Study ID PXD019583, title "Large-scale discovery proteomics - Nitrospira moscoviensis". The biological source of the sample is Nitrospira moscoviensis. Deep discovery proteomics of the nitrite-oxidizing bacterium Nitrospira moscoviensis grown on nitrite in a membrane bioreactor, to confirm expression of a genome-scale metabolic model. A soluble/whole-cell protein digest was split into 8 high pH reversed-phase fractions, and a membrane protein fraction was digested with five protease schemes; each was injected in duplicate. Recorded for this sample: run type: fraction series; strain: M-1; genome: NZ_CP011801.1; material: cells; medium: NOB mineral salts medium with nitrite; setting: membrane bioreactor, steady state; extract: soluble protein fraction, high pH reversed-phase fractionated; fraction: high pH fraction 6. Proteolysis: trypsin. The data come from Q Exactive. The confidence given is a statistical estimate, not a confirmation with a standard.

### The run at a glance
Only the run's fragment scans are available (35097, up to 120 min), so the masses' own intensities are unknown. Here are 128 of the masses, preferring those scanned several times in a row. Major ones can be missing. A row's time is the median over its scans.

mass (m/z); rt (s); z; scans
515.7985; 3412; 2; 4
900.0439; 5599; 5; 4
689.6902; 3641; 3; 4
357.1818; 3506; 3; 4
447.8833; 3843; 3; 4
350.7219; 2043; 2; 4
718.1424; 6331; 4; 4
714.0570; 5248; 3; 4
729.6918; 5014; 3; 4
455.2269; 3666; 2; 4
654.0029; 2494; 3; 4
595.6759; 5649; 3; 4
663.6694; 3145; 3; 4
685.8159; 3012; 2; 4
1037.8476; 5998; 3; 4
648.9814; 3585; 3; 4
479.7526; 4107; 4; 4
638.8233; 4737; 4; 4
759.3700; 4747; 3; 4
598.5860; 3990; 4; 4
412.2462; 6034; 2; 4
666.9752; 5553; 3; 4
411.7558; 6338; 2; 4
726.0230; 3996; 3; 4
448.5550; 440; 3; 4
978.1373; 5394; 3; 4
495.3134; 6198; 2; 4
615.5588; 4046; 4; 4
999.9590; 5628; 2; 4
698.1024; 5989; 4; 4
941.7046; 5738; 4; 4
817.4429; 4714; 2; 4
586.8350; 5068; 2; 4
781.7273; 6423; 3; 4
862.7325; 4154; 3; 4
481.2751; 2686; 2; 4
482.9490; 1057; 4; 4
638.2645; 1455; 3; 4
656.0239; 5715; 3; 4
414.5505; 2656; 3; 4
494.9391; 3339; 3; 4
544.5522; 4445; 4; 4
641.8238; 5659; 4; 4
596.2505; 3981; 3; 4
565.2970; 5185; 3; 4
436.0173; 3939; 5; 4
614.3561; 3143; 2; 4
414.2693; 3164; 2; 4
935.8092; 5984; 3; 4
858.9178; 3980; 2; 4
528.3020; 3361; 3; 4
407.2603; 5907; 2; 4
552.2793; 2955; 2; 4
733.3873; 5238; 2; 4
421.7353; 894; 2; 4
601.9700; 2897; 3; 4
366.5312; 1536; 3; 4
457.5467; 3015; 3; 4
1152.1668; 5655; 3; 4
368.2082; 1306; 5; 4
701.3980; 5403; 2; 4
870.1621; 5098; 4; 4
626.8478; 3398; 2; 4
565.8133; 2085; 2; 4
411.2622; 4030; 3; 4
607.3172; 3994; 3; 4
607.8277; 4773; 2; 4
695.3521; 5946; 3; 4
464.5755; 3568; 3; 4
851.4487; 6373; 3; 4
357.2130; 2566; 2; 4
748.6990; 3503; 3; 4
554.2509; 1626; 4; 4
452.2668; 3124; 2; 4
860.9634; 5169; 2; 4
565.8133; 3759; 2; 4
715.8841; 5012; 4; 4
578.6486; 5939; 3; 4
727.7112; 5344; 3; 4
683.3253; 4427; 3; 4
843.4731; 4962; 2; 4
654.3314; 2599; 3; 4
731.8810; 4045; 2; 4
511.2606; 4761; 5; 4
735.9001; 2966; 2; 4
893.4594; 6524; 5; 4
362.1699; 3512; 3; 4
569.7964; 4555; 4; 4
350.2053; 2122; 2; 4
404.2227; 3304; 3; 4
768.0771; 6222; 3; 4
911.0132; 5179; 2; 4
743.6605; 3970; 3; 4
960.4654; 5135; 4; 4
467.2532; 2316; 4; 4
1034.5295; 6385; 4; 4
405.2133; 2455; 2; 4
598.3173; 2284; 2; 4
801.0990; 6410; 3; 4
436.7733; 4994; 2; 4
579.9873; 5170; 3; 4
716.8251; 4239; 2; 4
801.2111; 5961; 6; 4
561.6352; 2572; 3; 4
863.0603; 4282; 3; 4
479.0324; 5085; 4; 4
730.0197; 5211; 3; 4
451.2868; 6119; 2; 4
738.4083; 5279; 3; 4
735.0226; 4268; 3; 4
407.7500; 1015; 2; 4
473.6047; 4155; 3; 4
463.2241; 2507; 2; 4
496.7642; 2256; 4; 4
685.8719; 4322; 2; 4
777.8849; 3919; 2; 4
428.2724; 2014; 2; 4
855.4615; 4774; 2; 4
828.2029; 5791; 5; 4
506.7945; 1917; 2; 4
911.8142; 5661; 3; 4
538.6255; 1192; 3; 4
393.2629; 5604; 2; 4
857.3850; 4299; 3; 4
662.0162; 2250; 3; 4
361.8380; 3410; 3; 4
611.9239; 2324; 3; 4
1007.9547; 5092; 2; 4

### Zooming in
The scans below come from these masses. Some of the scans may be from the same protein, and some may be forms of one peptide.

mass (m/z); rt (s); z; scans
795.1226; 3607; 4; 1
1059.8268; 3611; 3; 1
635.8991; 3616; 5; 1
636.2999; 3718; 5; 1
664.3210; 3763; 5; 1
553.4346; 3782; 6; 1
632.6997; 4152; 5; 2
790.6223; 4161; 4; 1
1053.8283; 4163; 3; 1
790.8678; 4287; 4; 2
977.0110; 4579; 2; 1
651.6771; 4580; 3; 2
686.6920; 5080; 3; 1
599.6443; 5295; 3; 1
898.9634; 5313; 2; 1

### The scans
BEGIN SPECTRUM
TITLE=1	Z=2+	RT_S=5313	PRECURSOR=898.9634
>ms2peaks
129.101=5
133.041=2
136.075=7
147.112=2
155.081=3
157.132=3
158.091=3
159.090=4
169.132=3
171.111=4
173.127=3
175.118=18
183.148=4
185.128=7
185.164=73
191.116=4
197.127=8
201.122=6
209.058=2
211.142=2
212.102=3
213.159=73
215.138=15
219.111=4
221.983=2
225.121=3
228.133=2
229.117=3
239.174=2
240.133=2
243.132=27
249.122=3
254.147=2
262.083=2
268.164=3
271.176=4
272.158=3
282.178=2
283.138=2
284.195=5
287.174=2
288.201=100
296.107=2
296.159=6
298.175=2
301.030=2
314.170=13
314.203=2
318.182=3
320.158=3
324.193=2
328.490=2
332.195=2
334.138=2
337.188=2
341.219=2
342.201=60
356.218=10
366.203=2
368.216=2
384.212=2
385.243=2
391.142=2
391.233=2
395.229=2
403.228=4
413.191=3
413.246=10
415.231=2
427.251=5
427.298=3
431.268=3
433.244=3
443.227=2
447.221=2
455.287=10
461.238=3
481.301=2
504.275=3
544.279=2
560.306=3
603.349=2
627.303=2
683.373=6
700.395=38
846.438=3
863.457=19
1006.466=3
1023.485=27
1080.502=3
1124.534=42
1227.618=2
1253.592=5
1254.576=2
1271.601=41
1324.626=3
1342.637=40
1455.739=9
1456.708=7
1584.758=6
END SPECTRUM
Interpreted peaks: imm. C(cam) = 133.041, imm. Y = 136.075, internal-IA-28 = 157.132, y1-17 = 158.091, internal-PV-28 = 169.132, internal-VT-28 = 173.127, y1 = 175.118, internal-IA = 185.128, a2 = 185.164, internal-AF-28 = 191.116, internal-PV = 197.127, internal-VT = 201.122, b2 = 213.159, internal-IE-28 = 215.138, internal-AF = 219.111, internal-IE-18 = 225.121, internal-DL = 229.117, internal-IE = 243.132, internal-FT = 249.122, internal-TC(cam) = 262.083, y2-17 = 271.176, y2 = 288.201, internal-EIA-18 = 296.159, internal-PVT = 298.175, internal-EIA = 314.170, a3 = 314.203, internal-AFT = 320.158, b3-18 = 324.193, internal-IAF = 332.195, b3 = 342.201, internal-IEI = 356.218, y3 = 403.228, internal-IEIA = 427.251, internal-IAFT = 433.244, b4 = 455.287, internal-EIAF = 461.238, y4 = 504.275, y5 = 603.349, y10-18^2 = 627.303, y6-17 = 683.373, y6 = 700.395, y7-17 = 846.438, y7 = 863.457, y8-17 = 1006.466, y8 = 1023.485, y9 = 1124.534, y10-18 = 1253.592, y10-17 = 1254.576, y10 = 1271.601, y11-18 = 1324.626, y11 = 1342.637, y13 = 1584.758
Suggested sequence: VIEIAFTC(cam)YPVTDLR
Certainty: 0.99
Other contenders: none found

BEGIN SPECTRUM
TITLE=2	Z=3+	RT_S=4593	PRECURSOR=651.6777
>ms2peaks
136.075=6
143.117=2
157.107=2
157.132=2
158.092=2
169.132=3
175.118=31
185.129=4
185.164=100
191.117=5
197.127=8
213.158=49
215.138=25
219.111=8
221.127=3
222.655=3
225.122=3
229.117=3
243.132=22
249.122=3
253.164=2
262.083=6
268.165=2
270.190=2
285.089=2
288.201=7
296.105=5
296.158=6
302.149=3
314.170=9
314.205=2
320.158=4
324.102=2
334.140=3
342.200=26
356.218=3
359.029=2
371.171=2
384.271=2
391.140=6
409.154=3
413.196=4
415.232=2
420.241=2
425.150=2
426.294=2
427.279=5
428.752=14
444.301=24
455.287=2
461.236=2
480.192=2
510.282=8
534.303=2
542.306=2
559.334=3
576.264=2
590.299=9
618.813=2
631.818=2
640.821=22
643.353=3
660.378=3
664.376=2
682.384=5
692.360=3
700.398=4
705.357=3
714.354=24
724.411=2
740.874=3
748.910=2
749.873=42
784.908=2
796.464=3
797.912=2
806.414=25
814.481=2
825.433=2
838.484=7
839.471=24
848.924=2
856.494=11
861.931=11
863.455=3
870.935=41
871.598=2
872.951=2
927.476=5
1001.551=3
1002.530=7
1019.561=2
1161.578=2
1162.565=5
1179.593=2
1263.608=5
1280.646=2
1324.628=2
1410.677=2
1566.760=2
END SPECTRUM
Relative to scan 1, this peptide measures about 156.10 Da heavier. The peaks in common include that scan's b2, b3, b4 and y1. Shifted by that mass: that scan's y2 to 444.301 (y3 here), y4 to 660.378 (y5 here), y6 to 856.494 (y7 here), y7 to 1019.561 (y8 here), y8 to 1179.593 (y9 here).
Interpreted peaks: imm. Y = 136.075, y1-18 = 157.107, internal-IA-28 = 157.132, y1-17 = 158.092, internal-PV-28 = 169.132, y1 = 175.118, internal-IA = 185.129, a2 = 185.164, internal-AF-28 = 191.117, internal-PV = 197.127, b2 = 213.158, internal-IE-28 = 215.138, internal-AF = 219.111, internal-FT-28 = 221.127, y3^2 = 222.655, internal-IE-18 = 225.122, internal-DL = 229.117, internal-IE = 243.132, internal-FT = 249.122, internal-TC(cam) = 262.083, internal-LR = 270.190, internal-C(cam)Y-28 = 296.105, internal-EIA-18 = 296.158, internal-AFT-18 = 302.149, internal-EIA = 314.170, a3 = 314.205, internal-AFT = 320.158, internal-C(cam)Y = 324.102, b3 = 342.200, internal-IEI = 356.218, internal-FTC(cam)-18 = 391.140, internal-FTC(cam) = 409.154, y7-17^2 = 420.241, internal-TC(cam)Y = 425.150, y3-18 = 426.294, y3-17 = 427.279, y7^2 = 428.752, y3 = 444.301, b4 = 455.287, internal-EIAF = 461.236, internal-AFTC(cam) = 480.192, y8^2 = 510.282, y4-17 = 542.306, y9^2 = 590.299, y10-18^2 = 631.818, y10^2 = 640.821, y5-17 = 643.353, y5 = 660.378, internal-PVTDLR = 682.384, y11^2 = 714.354, y12-18^2 = 740.874, y12^2 = 749.873, y13^2 = 806.414, y7-18 = 838.484, y7-17 = 839.471, y7 = 856.494, y14-18^2 = 861.931, y14^2 = 870.935, y15^2 = 927.476, y8-18 = 1001.551, y8-17 = 1002.530, y8 = 1019.561, y9-18 = 1161.578, y9-17 = 1162.565, y9 = 1179.593, y10-17 = 1263.608, y10 = 1280.646, y11-17 = 1410.677
Suggested sequence: VIEIAFTC(cam)YPVTDLRR
Certainty: 0.99
Other contenders: none found

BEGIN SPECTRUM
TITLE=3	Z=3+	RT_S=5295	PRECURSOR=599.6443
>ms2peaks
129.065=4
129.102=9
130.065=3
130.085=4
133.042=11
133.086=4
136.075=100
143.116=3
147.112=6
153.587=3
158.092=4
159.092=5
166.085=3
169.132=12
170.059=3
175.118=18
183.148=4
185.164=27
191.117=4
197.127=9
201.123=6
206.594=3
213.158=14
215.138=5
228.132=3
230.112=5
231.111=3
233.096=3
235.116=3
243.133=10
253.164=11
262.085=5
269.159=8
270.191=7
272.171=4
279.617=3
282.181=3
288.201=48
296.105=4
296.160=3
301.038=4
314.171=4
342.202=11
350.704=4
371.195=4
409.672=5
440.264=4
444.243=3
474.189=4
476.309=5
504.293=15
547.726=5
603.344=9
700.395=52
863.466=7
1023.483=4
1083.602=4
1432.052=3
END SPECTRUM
The same neutral mass as scan 1, at another charge and at about the same time. The peaks in common include scan 1's b2, b3, y1, y2, y5, y6, y7 and y8.
Interpreted peaks: imm. C(cam) = 133.042, imm. Y = 136.075, y1-17 = 158.092, internal-PV-28 = 169.132, y1 = 175.118, a2 = 185.164, internal-PV = 197.127, internal-VT = 201.123, b2 = 213.158, internal-IE-28 = 215.138, internal-IE = 243.133, internal-TC(cam) = 262.085, y2-18 = 270.191, y2 = 288.201, internal-EIA-18 = 296.160, internal-EIA = 314.171, b3 = 342.202, y6^2 = 350.704, y5 = 603.344, y6 = 700.395, y7 = 863.466, y8 = 1023.483
Suggested sequence: VIEIAFTC(cam)YPVTDLR
Certainty: 0.99
Other contenders: none found

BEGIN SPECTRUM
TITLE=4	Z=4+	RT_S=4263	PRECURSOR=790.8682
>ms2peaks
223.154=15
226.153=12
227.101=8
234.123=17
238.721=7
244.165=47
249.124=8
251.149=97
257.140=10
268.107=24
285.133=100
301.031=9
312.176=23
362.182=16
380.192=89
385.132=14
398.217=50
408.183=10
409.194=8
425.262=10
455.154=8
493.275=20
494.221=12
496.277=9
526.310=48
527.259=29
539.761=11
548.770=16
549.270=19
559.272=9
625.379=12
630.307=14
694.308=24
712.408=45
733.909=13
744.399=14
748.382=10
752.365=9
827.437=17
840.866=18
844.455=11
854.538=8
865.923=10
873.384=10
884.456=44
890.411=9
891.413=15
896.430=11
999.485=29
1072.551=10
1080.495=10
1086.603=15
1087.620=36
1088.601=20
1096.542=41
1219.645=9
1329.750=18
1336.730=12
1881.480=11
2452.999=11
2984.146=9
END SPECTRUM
Interpreted peaks: a2 = 257.140, b2 = 285.133, y2 = 312.176, internal-HLE-18 = 362.182, internal-HLE = 380.192, internal-DPDG = 385.132, b3 = 398.217, y3 = 425.262, internal-PVC(cam)H = 494.221, y4 = 526.310, b4 = 527.259, y10-18^2 = 539.761, y10^2 = 548.770, y10^2 13C = 549.270, y5 = 625.379, y6 = 712.408, y7 = 827.437, b14^2 = 840.866, y8 = 884.456, b15^2 = 890.411, y9 = 999.485, y10 = 1096.542
Suggested sequence: FHLEPMETPVC(cam)HMAVVADPDGN(deam)SVTIHR
Certainty: 0.99
Other contenders: none found

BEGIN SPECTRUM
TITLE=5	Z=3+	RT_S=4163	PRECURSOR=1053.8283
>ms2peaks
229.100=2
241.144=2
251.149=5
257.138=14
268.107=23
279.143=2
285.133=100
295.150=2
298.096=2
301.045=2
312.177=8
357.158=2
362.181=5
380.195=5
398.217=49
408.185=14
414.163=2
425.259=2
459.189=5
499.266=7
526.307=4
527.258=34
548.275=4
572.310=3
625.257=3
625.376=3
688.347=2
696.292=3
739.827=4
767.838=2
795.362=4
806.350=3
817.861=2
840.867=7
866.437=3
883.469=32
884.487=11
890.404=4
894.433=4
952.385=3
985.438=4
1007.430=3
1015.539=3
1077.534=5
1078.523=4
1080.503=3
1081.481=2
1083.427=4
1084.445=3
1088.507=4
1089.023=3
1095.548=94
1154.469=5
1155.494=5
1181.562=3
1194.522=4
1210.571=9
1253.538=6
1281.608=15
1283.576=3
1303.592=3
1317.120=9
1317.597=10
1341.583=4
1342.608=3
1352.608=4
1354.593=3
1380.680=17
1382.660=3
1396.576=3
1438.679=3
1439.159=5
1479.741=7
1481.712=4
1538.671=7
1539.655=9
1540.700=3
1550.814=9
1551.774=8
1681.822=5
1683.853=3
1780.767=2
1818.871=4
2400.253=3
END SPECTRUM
Against scan 4, this peptide measures about 0.98 Da lighter. The peaks in common include that scan's b3, b4, b14^2, b15^2, y2, y3, y4 and y5. Shifted by that mass, divided by the ion's charge: scan 4's y8 to 883.469, y10 to 1095.548, y10^2 to 548.275.
Interpreted peaks: internal-PM = 229.100, internal-HL = 251.149, a2 = 257.138, b2 = 285.133, y2-17 = 295.150, internal-C(cam)H = 298.096, y2 = 312.177, internal-PVC(cam) = 357.158, b3 = 398.217, y3 = 425.259, internal-PMET = 459.189, a4 = 499.266, y4 = 526.307, b4 = 527.258, y10^2 = 548.275, internal-PVC(cam)HM = 625.257, y5 = 625.376, internal-PVC(cam)HMA = 696.292, b12^2 = 739.827, b14^2 = 840.867, y8-17 = 866.437, y8 = 883.469, b15^2 = 890.404, b8 = 985.438, y10-18 = 1077.534, y10-17 = 1078.523, b19^2 = 1081.481, y10 = 1095.548, b10 = 1181.562, y11 = 1210.571, y12 = 1281.608, y24^2 = 1317.120, b24^2 = 1317.597, b11 = 1341.583, y13 = 1380.680, y14 = 1479.741, y16 = 1681.822, y17 = 1818.871
Suggested sequence: FHLEPMETPVC(cam)HMAVVADPDGNSVTIHR
Certainty: 0.99
Other contenders: none found

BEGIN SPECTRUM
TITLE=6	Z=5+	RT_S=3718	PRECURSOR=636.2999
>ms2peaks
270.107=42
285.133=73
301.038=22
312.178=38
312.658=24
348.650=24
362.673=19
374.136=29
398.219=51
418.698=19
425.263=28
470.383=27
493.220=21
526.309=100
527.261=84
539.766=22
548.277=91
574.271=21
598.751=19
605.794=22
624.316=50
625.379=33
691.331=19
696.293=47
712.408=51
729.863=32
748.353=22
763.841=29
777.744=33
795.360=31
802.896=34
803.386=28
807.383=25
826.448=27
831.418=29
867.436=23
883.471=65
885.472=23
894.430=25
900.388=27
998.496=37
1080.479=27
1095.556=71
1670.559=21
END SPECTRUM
Interpreted peaks: internal-PDG = 270.107, b2 = 285.133, y2 = 312.178, b5^2 = 312.658, internal-EPM(ox) = 374.136, b3 = 398.219, y3 = 425.263, y4 = 526.309, b4 = 527.261, y10-17^2 = 539.766, y10^2 = 548.277, y11^2 = 605.794, b5 = 624.316, y5 = 625.379, internal-PVC(cam)HMA = 696.293, y6 = 712.408, y7 = 826.448, y8 = 883.471, b7 = 900.388, y9 = 998.496, b9-18 = 1080.479, y10 = 1095.556
Suggested sequence: FHLEPM(ox)ETPVC(cam)HMAVVADPDGNSVTIHR with an M+2 precursor
Certainty: 0.90
Other contenders: FHLEPMETPVC(cam)HM(ox)AVVADPDGNSVTIHR with an M+2 precursor (prob. 0.05)
The fragments leave the site open.

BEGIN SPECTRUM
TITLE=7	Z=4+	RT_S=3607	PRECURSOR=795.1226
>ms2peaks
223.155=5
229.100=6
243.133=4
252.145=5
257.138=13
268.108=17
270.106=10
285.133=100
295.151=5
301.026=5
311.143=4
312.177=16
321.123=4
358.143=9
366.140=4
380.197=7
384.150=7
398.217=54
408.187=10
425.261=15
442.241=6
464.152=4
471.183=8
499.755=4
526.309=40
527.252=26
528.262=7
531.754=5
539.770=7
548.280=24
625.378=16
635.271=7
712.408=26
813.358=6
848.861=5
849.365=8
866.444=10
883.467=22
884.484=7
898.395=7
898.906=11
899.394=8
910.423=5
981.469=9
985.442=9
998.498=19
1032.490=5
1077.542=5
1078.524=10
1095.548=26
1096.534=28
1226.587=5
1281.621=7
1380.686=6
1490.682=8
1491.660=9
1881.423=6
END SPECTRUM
Interpreted peaks: internal-PM = 229.100, internal-LE = 243.133, a2 = 257.138, internal-PDG = 270.106, b2 = 285.133, y2-17 = 295.151, y2 = 312.177, internal-EPM = 358.143, internal-PDGN = 384.150, b3 = 398.217, y3 = 425.261, y8^2 = 442.241, internal-PDGNS = 471.183, y9^2 = 499.755, y4 = 526.309, b4 = 527.252, y10-17^2 = 539.770, y10^2 = 548.280, y5 = 625.378, y6 = 712.408, b13^2 = 813.358, b14^2 = 848.861, b14^2 13C = 849.365, y8-17 = 866.444, y8 = 883.467, b15^2 = 898.395, y9-17 = 981.469, b8 = 985.442, y9 = 998.498, y10-18 = 1077.542, y10-17 = 1078.524, y10 = 1095.548, y12 = 1281.621, y13 = 1380.686
Suggested sequence: FHLEPMETPVC(cam)HM(ox)AVVADPDGNSVTIHR with an M+2 precursor
Certainty: 0.90
Other contenders: none found

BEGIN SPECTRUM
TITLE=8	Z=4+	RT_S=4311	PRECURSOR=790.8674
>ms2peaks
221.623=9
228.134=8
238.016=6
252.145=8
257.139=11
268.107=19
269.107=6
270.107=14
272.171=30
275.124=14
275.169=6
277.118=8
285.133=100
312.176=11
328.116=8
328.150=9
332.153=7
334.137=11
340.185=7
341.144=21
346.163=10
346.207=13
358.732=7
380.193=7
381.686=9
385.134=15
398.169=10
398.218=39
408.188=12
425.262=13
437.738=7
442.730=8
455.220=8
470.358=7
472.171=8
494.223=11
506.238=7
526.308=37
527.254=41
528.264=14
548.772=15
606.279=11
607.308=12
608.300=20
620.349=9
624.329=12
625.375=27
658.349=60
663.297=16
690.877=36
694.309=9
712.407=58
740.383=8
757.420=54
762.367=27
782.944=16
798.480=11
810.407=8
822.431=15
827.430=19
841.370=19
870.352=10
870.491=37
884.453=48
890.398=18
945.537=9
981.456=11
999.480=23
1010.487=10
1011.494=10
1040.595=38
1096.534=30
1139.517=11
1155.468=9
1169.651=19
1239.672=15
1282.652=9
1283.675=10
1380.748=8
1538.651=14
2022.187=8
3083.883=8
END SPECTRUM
The same precursor as scan 4. Shared peaks include that scan's y4, y5, y6, y7, y8, y9, y10 and y10^2.
Interpreted peaks: a2 = 257.139, internal-PDG = 270.107, b2 = 285.133, y2 = 312.176, internal-ETP = 328.150, internal-LEP = 340.185, internal-HLE = 380.193, internal-DPDG = 385.134, b3 = 398.218, y3 = 425.262, y8^2 = 442.730, y4 = 526.308, b4 = 527.254, y10^2 = 548.772, y11^2 = 606.279, y5 = 625.375, y6 = 712.407, y7-17 = 810.407, y7 = 827.430, y8 = 884.453, b15^2 = 890.398, y9 = 999.480, y10 = 1096.534
Suggested sequence: FHLEPMETPVC(cam)HMAVVADPDGN(deam)SVTIHR
Certainty: 0.99
Other contenders: none found

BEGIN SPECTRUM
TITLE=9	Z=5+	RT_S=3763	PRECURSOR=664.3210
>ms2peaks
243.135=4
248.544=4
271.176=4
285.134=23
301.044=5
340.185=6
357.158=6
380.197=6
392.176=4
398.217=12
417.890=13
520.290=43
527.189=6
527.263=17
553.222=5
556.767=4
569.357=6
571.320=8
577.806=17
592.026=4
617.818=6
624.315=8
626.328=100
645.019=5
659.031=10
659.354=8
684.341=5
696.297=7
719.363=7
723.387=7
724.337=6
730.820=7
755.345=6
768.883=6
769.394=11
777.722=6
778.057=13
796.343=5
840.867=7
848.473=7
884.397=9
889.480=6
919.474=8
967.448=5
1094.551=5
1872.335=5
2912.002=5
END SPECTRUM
Interpreted peaks: internal-LE = 243.135, b2 = 285.134, internal-LEP = 340.185, internal-PVC(cam) = 357.158, b3 = 398.217, y11^3 = 417.890, y9^2 = 520.290, b4 = 527.263, y10^2 = 577.806, y11-17^2 = 617.818, b5 = 624.315, y11^2 = 626.328, internal-PVC(cam)HMA = 696.297, y13^2 = 719.363, b12-18^2 = 730.820, b6 = 755.345, y14^2 = 768.883, y21^3 = 777.722, y21^3 13C = 778.057, b13-18^2 = 796.343, b14^2 = 840.867, b7 = 884.397, y17^2 = 919.474, b8-18 = 967.448
Suggested sequence: FHLEPMETPVC(cam)HMAVVADPDGNSVTIHRR with an M+2 precursor
Certainty: 0.99
Other contenders: none found

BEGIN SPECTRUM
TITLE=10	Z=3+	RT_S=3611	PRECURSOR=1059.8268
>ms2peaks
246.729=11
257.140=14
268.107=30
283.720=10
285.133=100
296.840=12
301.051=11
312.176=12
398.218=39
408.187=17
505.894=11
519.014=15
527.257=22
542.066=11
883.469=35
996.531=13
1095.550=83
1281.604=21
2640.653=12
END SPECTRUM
Interpreted peaks: a2 = 257.140, b2 = 285.133, y2 = 312.176, b3 = 398.218, b4 = 527.257, y8 = 883.469, y10 = 1095.550, y12 = 1281.604
Suggested sequence: FHLEPM(ox)ETPVC(cam)HMAVVADPDGNSVTIHR with an M+2 precursor
Certainty: 0.45
Other contenders: FHLEPMETPVC(cam)HM(ox)AVVADPDGNSVTIHR with an M+2 precursor (prob. 0.40)
The fragments leave the site open.

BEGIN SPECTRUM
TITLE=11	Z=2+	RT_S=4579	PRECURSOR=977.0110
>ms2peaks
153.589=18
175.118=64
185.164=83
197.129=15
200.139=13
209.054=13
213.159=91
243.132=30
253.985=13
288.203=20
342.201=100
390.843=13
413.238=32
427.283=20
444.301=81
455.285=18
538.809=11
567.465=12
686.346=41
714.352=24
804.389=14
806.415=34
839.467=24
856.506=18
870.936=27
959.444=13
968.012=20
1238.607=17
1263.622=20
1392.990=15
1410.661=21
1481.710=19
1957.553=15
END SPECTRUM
The same neutral mass as scan 2, in a different charge state and at about the same time. Shared peaks include scan 2's b2, b3, b4, y1, y3, y11^2, y13^2 and y14^2.
Interpreted peaks: y1 = 175.118, a2 = 185.164, internal-PV = 197.129, b2 = 213.159, internal-IE = 243.132, b3 = 342.201, y3 = 444.301, b4 = 455.285, y11^2 = 714.352, y13^2 = 806.415, y7-17 = 839.467, y14^2 = 870.936, p-18^2 = 968.012, y12-17 = 1481.710
Suggested sequence: VIEIAFTC(cam)YPVTDLRR
Certainty: 0.90
Other contenders: none found

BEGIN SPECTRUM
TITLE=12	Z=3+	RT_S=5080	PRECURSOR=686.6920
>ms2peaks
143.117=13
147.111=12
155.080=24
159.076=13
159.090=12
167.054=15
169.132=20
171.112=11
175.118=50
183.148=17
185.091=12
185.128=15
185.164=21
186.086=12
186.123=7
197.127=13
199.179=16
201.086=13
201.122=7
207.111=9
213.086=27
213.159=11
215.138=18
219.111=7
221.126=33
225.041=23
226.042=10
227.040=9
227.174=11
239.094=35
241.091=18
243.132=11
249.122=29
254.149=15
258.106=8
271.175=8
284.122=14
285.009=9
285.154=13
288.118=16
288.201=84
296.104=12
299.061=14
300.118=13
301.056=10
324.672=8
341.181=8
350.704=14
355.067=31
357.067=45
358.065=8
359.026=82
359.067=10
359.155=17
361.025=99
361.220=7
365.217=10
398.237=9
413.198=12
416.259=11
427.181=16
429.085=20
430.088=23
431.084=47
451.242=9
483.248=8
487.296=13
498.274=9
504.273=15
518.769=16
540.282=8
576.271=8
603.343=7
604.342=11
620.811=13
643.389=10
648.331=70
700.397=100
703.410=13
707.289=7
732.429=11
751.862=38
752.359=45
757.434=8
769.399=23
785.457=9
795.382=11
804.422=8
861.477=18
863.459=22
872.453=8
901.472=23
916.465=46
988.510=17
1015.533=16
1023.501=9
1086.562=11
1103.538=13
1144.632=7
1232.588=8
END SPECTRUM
Interpreted peaks: y1 = 175.118, y2-17 = 271.175, y2 = 288.201, y6^2 = 350.704, y4 = 504.273, y5 = 603.343, y5 13C = 604.342, y6 = 700.397, b7 = 785.457, y7 = 863.459
Suggested sequence: MKVIEIAFTC(cam)YPVTDLR with an M+2 precursor
Certainty: 0.99
Other contenders: none found

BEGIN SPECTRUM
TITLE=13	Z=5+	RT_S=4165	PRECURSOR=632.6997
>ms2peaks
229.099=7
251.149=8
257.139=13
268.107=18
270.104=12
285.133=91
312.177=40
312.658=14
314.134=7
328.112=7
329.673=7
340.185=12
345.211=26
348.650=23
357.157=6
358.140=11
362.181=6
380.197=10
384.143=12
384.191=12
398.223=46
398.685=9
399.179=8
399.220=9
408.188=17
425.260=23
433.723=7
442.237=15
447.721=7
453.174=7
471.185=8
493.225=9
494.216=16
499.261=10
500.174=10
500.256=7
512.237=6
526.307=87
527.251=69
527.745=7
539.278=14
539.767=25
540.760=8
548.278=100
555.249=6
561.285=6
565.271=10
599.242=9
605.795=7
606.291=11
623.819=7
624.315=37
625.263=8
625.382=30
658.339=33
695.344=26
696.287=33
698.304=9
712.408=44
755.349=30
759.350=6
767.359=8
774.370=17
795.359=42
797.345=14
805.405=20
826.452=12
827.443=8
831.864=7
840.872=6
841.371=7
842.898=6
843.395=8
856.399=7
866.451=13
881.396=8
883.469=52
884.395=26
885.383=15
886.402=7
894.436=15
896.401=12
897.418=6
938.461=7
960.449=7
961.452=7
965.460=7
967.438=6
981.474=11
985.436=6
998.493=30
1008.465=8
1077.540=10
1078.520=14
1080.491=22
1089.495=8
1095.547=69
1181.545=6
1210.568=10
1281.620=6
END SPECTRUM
Same neutral mass as scan 5, in a different charge state and at about the same time. The peaks in common include that scan's y3, y4, y5, y8, y10, y10^2, y11 and y12.
Interpreted peaks: internal-PM = 229.099, internal-HL = 251.149, a2 = 257.139, b2 = 285.133, y2 = 312.177, b5^2 = 312.658, internal-DPD = 328.112, internal-LEP = 340.185, internal-PVC(cam) = 357.157, internal-EPM = 358.140, b3 = 398.223, y3 = 425.260, y8-17^2 = 433.723, y8^2 = 442.237, internal-PDGNS = 471.185, b8^2 = 493.225, internal-PVC(cam)H = 494.216, a4 = 499.261, internal-C(cam)HMA = 500.174, y4 = 526.307, b4 = 527.251, y10-18^2 = 539.278, y10-17^2 = 539.767, y10^2 = 548.278, y16^3 = 561.285, y11^2 = 605.795, b5 = 624.315, y5 = 625.382, y6 = 712.408, b6 = 755.349, y7 = 826.452, b14-18^2 = 831.864, b14^2 = 840.872, b14^2 13C = 841.371, a7 = 856.399, y8-17 = 866.451, b15-18^2 = 881.396, y8 = 883.469, b7 = 884.395, b8-18 = 967.438, y9-17 = 981.474, b8 = 985.436, y9 = 998.493, y10-18 = 1077.540, y10-17 = 1078.520, y10 = 1095.547, b10 = 1181.545, y11 = 1210.568, y12 = 1281.620
Suggested sequence: FHLEPMETPVC(cam)HMAVVADPDGNSVTIHR
Certainty: 0.99
Other contenders: none found

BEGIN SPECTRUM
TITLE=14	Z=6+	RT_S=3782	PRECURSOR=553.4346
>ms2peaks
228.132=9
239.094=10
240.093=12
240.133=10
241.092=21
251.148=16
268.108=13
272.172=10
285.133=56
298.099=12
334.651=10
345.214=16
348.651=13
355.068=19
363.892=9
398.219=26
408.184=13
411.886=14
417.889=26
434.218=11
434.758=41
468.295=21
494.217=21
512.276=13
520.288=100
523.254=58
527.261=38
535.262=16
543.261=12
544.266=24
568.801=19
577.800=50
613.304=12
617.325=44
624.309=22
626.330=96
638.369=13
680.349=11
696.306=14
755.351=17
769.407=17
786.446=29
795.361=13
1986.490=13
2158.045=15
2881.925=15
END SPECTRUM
Against scan 5, this peptide measures about 156.10 Da heavier. Recurring here: that scan's b2, b3 and b4. Moved by the same mass, divided by the ion's charge: scan 5's y10^2 to 626.330 (y11^2 here).
Interpreted peaks: internal-HL = 251.148, b2 = 285.133, b3 = 398.219, y11^3 = 417.889, y7^2 = 434.758, internal-PVC(cam)H = 494.217, y9^2 = 520.288, b4 = 527.261, y10-18^2 = 568.801, y10^2 = 577.800, y17^3 = 613.304, y11-18^2 = 617.325, b5 = 624.309, y11^2 = 626.330, b6 = 755.351
Suggested sequence: FHLEPMETPVC(cam)HMAVVADPDGNSVTIHRR
Certainty: 0.90
Other contenders: none found

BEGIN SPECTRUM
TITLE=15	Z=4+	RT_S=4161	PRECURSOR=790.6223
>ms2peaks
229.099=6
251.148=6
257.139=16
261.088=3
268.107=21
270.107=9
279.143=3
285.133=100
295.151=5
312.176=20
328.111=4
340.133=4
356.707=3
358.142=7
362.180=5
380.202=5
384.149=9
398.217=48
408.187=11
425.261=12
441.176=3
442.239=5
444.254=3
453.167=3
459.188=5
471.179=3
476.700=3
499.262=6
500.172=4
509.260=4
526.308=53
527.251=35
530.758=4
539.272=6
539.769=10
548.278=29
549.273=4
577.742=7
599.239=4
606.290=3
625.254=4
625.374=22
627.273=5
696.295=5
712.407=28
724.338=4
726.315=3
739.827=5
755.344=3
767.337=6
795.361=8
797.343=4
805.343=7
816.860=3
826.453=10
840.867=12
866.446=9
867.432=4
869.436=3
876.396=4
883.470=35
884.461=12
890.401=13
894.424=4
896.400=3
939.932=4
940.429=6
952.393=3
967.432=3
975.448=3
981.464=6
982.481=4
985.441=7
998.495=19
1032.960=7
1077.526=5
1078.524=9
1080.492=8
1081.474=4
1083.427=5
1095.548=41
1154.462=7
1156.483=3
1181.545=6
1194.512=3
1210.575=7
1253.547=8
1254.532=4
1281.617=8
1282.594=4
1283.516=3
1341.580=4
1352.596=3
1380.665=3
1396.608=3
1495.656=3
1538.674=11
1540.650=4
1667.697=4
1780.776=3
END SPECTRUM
The same neutral mass as scan 13, in a different charge state and at about the same time. The peaks in common include that scan's y7, y8, y8^2, y9, y10, y10^2, y11 and y12.
Interpreted peaks: internal-PM = 229.099, internal-HL = 251.148, a2 = 257.139, internal-ME = 261.088, internal-PDG = 270.107, b2 = 285.133, y2-17 = 295.151, y2 = 312.176, internal-DPD = 328.111, internal-EPM-18 = 340.133, y6^2 = 356.707, internal-EPM = 358.142, b3-18 = 380.202, internal-PDGN = 384.149, b3 = 398.217, y3 = 425.261, y8^2 = 442.239, internal-PMET = 459.188, internal-PDGNS = 471.179, internal-C(cam)HMA = 500.172, y4 = 526.308, y10-18^2 = 539.272, y10-17^2 = 539.769, y10^2 = 548.278, internal-PVC(cam)HM = 625.254, y5 = 625.374, internal-PVC(cam)HMA = 696.295, y6 = 712.407, b12^2 = 739.827, b6 = 755.344, b13^2 = 805.343, y7 = 826.453, b14^2 = 840.867, y8-17 = 866.446, y8 = 883.470, b15^2 = 890.401, b16^2 = 939.932, b16^2 13C = 940.429, b8-18 = 967.432, b17^2 = 975.448, y9-17 = 981.464, b8 = 985.441, y9 = 998.495, b18^2 = 1032.960, y10-17 = 1078.524, y10 = 1095.548, y11 = 1210.575, y12 = 1281.617, b11 = 1341.580
Suggested sequence: FHLEPMETPVC(cam)HMAVVADPDGNSVTIHR
Certainty: 0.99
Other contenders: none found

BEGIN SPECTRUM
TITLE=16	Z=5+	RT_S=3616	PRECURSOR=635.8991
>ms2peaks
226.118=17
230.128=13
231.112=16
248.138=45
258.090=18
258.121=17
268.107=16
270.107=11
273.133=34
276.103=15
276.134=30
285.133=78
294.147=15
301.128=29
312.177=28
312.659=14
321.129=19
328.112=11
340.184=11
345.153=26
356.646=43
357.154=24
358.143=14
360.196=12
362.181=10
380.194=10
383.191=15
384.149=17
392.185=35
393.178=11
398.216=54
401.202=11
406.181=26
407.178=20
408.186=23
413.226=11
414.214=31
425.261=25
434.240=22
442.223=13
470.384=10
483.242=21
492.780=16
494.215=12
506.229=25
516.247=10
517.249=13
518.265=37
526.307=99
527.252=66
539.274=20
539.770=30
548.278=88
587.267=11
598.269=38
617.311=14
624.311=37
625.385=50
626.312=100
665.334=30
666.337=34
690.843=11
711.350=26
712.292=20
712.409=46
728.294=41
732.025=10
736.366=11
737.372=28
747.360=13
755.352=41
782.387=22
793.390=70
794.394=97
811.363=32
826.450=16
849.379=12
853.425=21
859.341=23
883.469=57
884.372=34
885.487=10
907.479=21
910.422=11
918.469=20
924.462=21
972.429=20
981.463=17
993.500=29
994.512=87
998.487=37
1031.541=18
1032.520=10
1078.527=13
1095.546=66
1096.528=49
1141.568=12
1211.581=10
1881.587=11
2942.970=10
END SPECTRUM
Against scan 5, the neutral mass is about 16.00 Da heavier. Recurring here: scan 5's b3, b4, y2, y3, y4, y8, y10 and y10^2.
Interpreted peaks: internal-PDG = 270.107, b2 = 285.133, y2 = 312.177, b5^2 = 312.659, internal-DPD = 328.112, internal-LEP = 340.184, internal-EPM = 358.143, internal-VADP = 383.191, internal-PDGN = 384.149, b3 = 398.216, y3 = 425.261, internal-PVC(cam)H = 494.215, y4 = 526.307, b4 = 527.252, y10-18^2 = 539.274, y10-17^2 = 539.770, y10^2 = 548.278, b5 = 624.311, y13^2 = 690.843, y6 = 712.409, b6 = 755.352, y7 = 826.450, y8 = 883.469, y9-17 = 981.463, y9 = 998.487, y10-17 = 1078.527, y10 = 1095.546
Suggested sequence: FHLEPMETPVC(cam)HM(ox)AVVADPDGNSVTIHR
Certainty: 0.95
Other contenders: none found
Probably co-isolated: QFSIGAFGTAGGR/2 at m/z 634.82, with b2 = 276.134, y4 = 360.196, y6 = 518.265, y7 = 665.334, y8 = 736.366, y9 = 793.390, y11 = 993.500

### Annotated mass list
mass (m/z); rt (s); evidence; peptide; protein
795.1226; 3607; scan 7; FHLEPMETPVC(cam)HM(ox)AVVADPDGNSVTIHR with an M+2 precursor; Putative Lactoylglutathione lyase (A0A0K2G7P0)
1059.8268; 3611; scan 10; FHLEPM(ox)ETPVC(cam)HMAVVADPDGNSVTIHR with an M+2 precursor (site uncertain); Putative Lactoylglutathione lyase (A0A0K2G7P0)
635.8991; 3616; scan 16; FHLEPMETPVC(cam)HM(ox)AVVADPDGNSVTIHR; Putative Lactoylglutathione lyase (A0A0K2G7P0)
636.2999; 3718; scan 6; FHLEPM(ox)ETPVC(cam)HMAVVADPDGNSVTIHR with an M+2 precursor (site uncertain); Putative Lactoylglutathione lyase (A0A0K2G7P0)
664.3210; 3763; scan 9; FHLEPMETPVC(cam)HMAVVADPDGNSVTIHRR with an M+2 precursor; Putative Lactoylglutathione lyase (A0A0K2G7P0)
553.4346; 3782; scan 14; FHLEPMETPVC(cam)HMAVVADPDGNSVTIHRR; Putative Lactoylglutathione lyase (A0A0K2G7P0)
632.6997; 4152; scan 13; FHLEPMETPVC(cam)HMAVVADPDGNSVTIHR; Putative Lactoylglutathione lyase (A0A0K2G7P0)
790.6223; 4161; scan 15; FHLEPMETPVC(cam)HMAVVADPDGNSVTIHR; Putative Lactoylglutathione lyase (A0A0K2G7P0)
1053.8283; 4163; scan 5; FHLEPMETPVC(cam)HMAVVADPDGNSVTIHR; Putative Lactoylglutathione lyase (A0A0K2G7P0)
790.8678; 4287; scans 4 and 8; FHLEPMETPVC(cam)HMAVVADPDGN(deam)SVTIHR; Putative Lactoylglutathione lyase (A0A0K2G7P0)
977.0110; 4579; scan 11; VIEIAFTC(cam)YPVTDLRR; Putative Lactoylglutathione lyase (A0A0K2G7P0)
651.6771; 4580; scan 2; VIEIAFTC(cam)YPVTDLRR; Putative Lactoylglutathione lyase (A0A0K2G7P0)
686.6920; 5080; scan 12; MKVIEIAFTC(cam)YPVTDLR with an M+2 precursor; Putative Lactoylglutathione lyase (A0A0K2G7P0)
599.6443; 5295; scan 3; VIEIAFTC(cam)YPVTDLR; Putative Lactoylglutathione lyase (A0A0K2G7P0)
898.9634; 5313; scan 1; VIEIAFTC(cam)YPVTDLR; Putative Lactoylglutathione lyase (A0A0K2G7P0)

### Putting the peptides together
- Scans 1, 2, 3, 4, 5, 6, 7, 8, 9, 10, 11, 12, 13, 14, 15 and 16: 5 peptides of Putative Lactoylglutathione lyase (NITMOv2_0453, A0A0K2G7P0). These scans cover residues 1-18 and 91-119 of its 122 residues.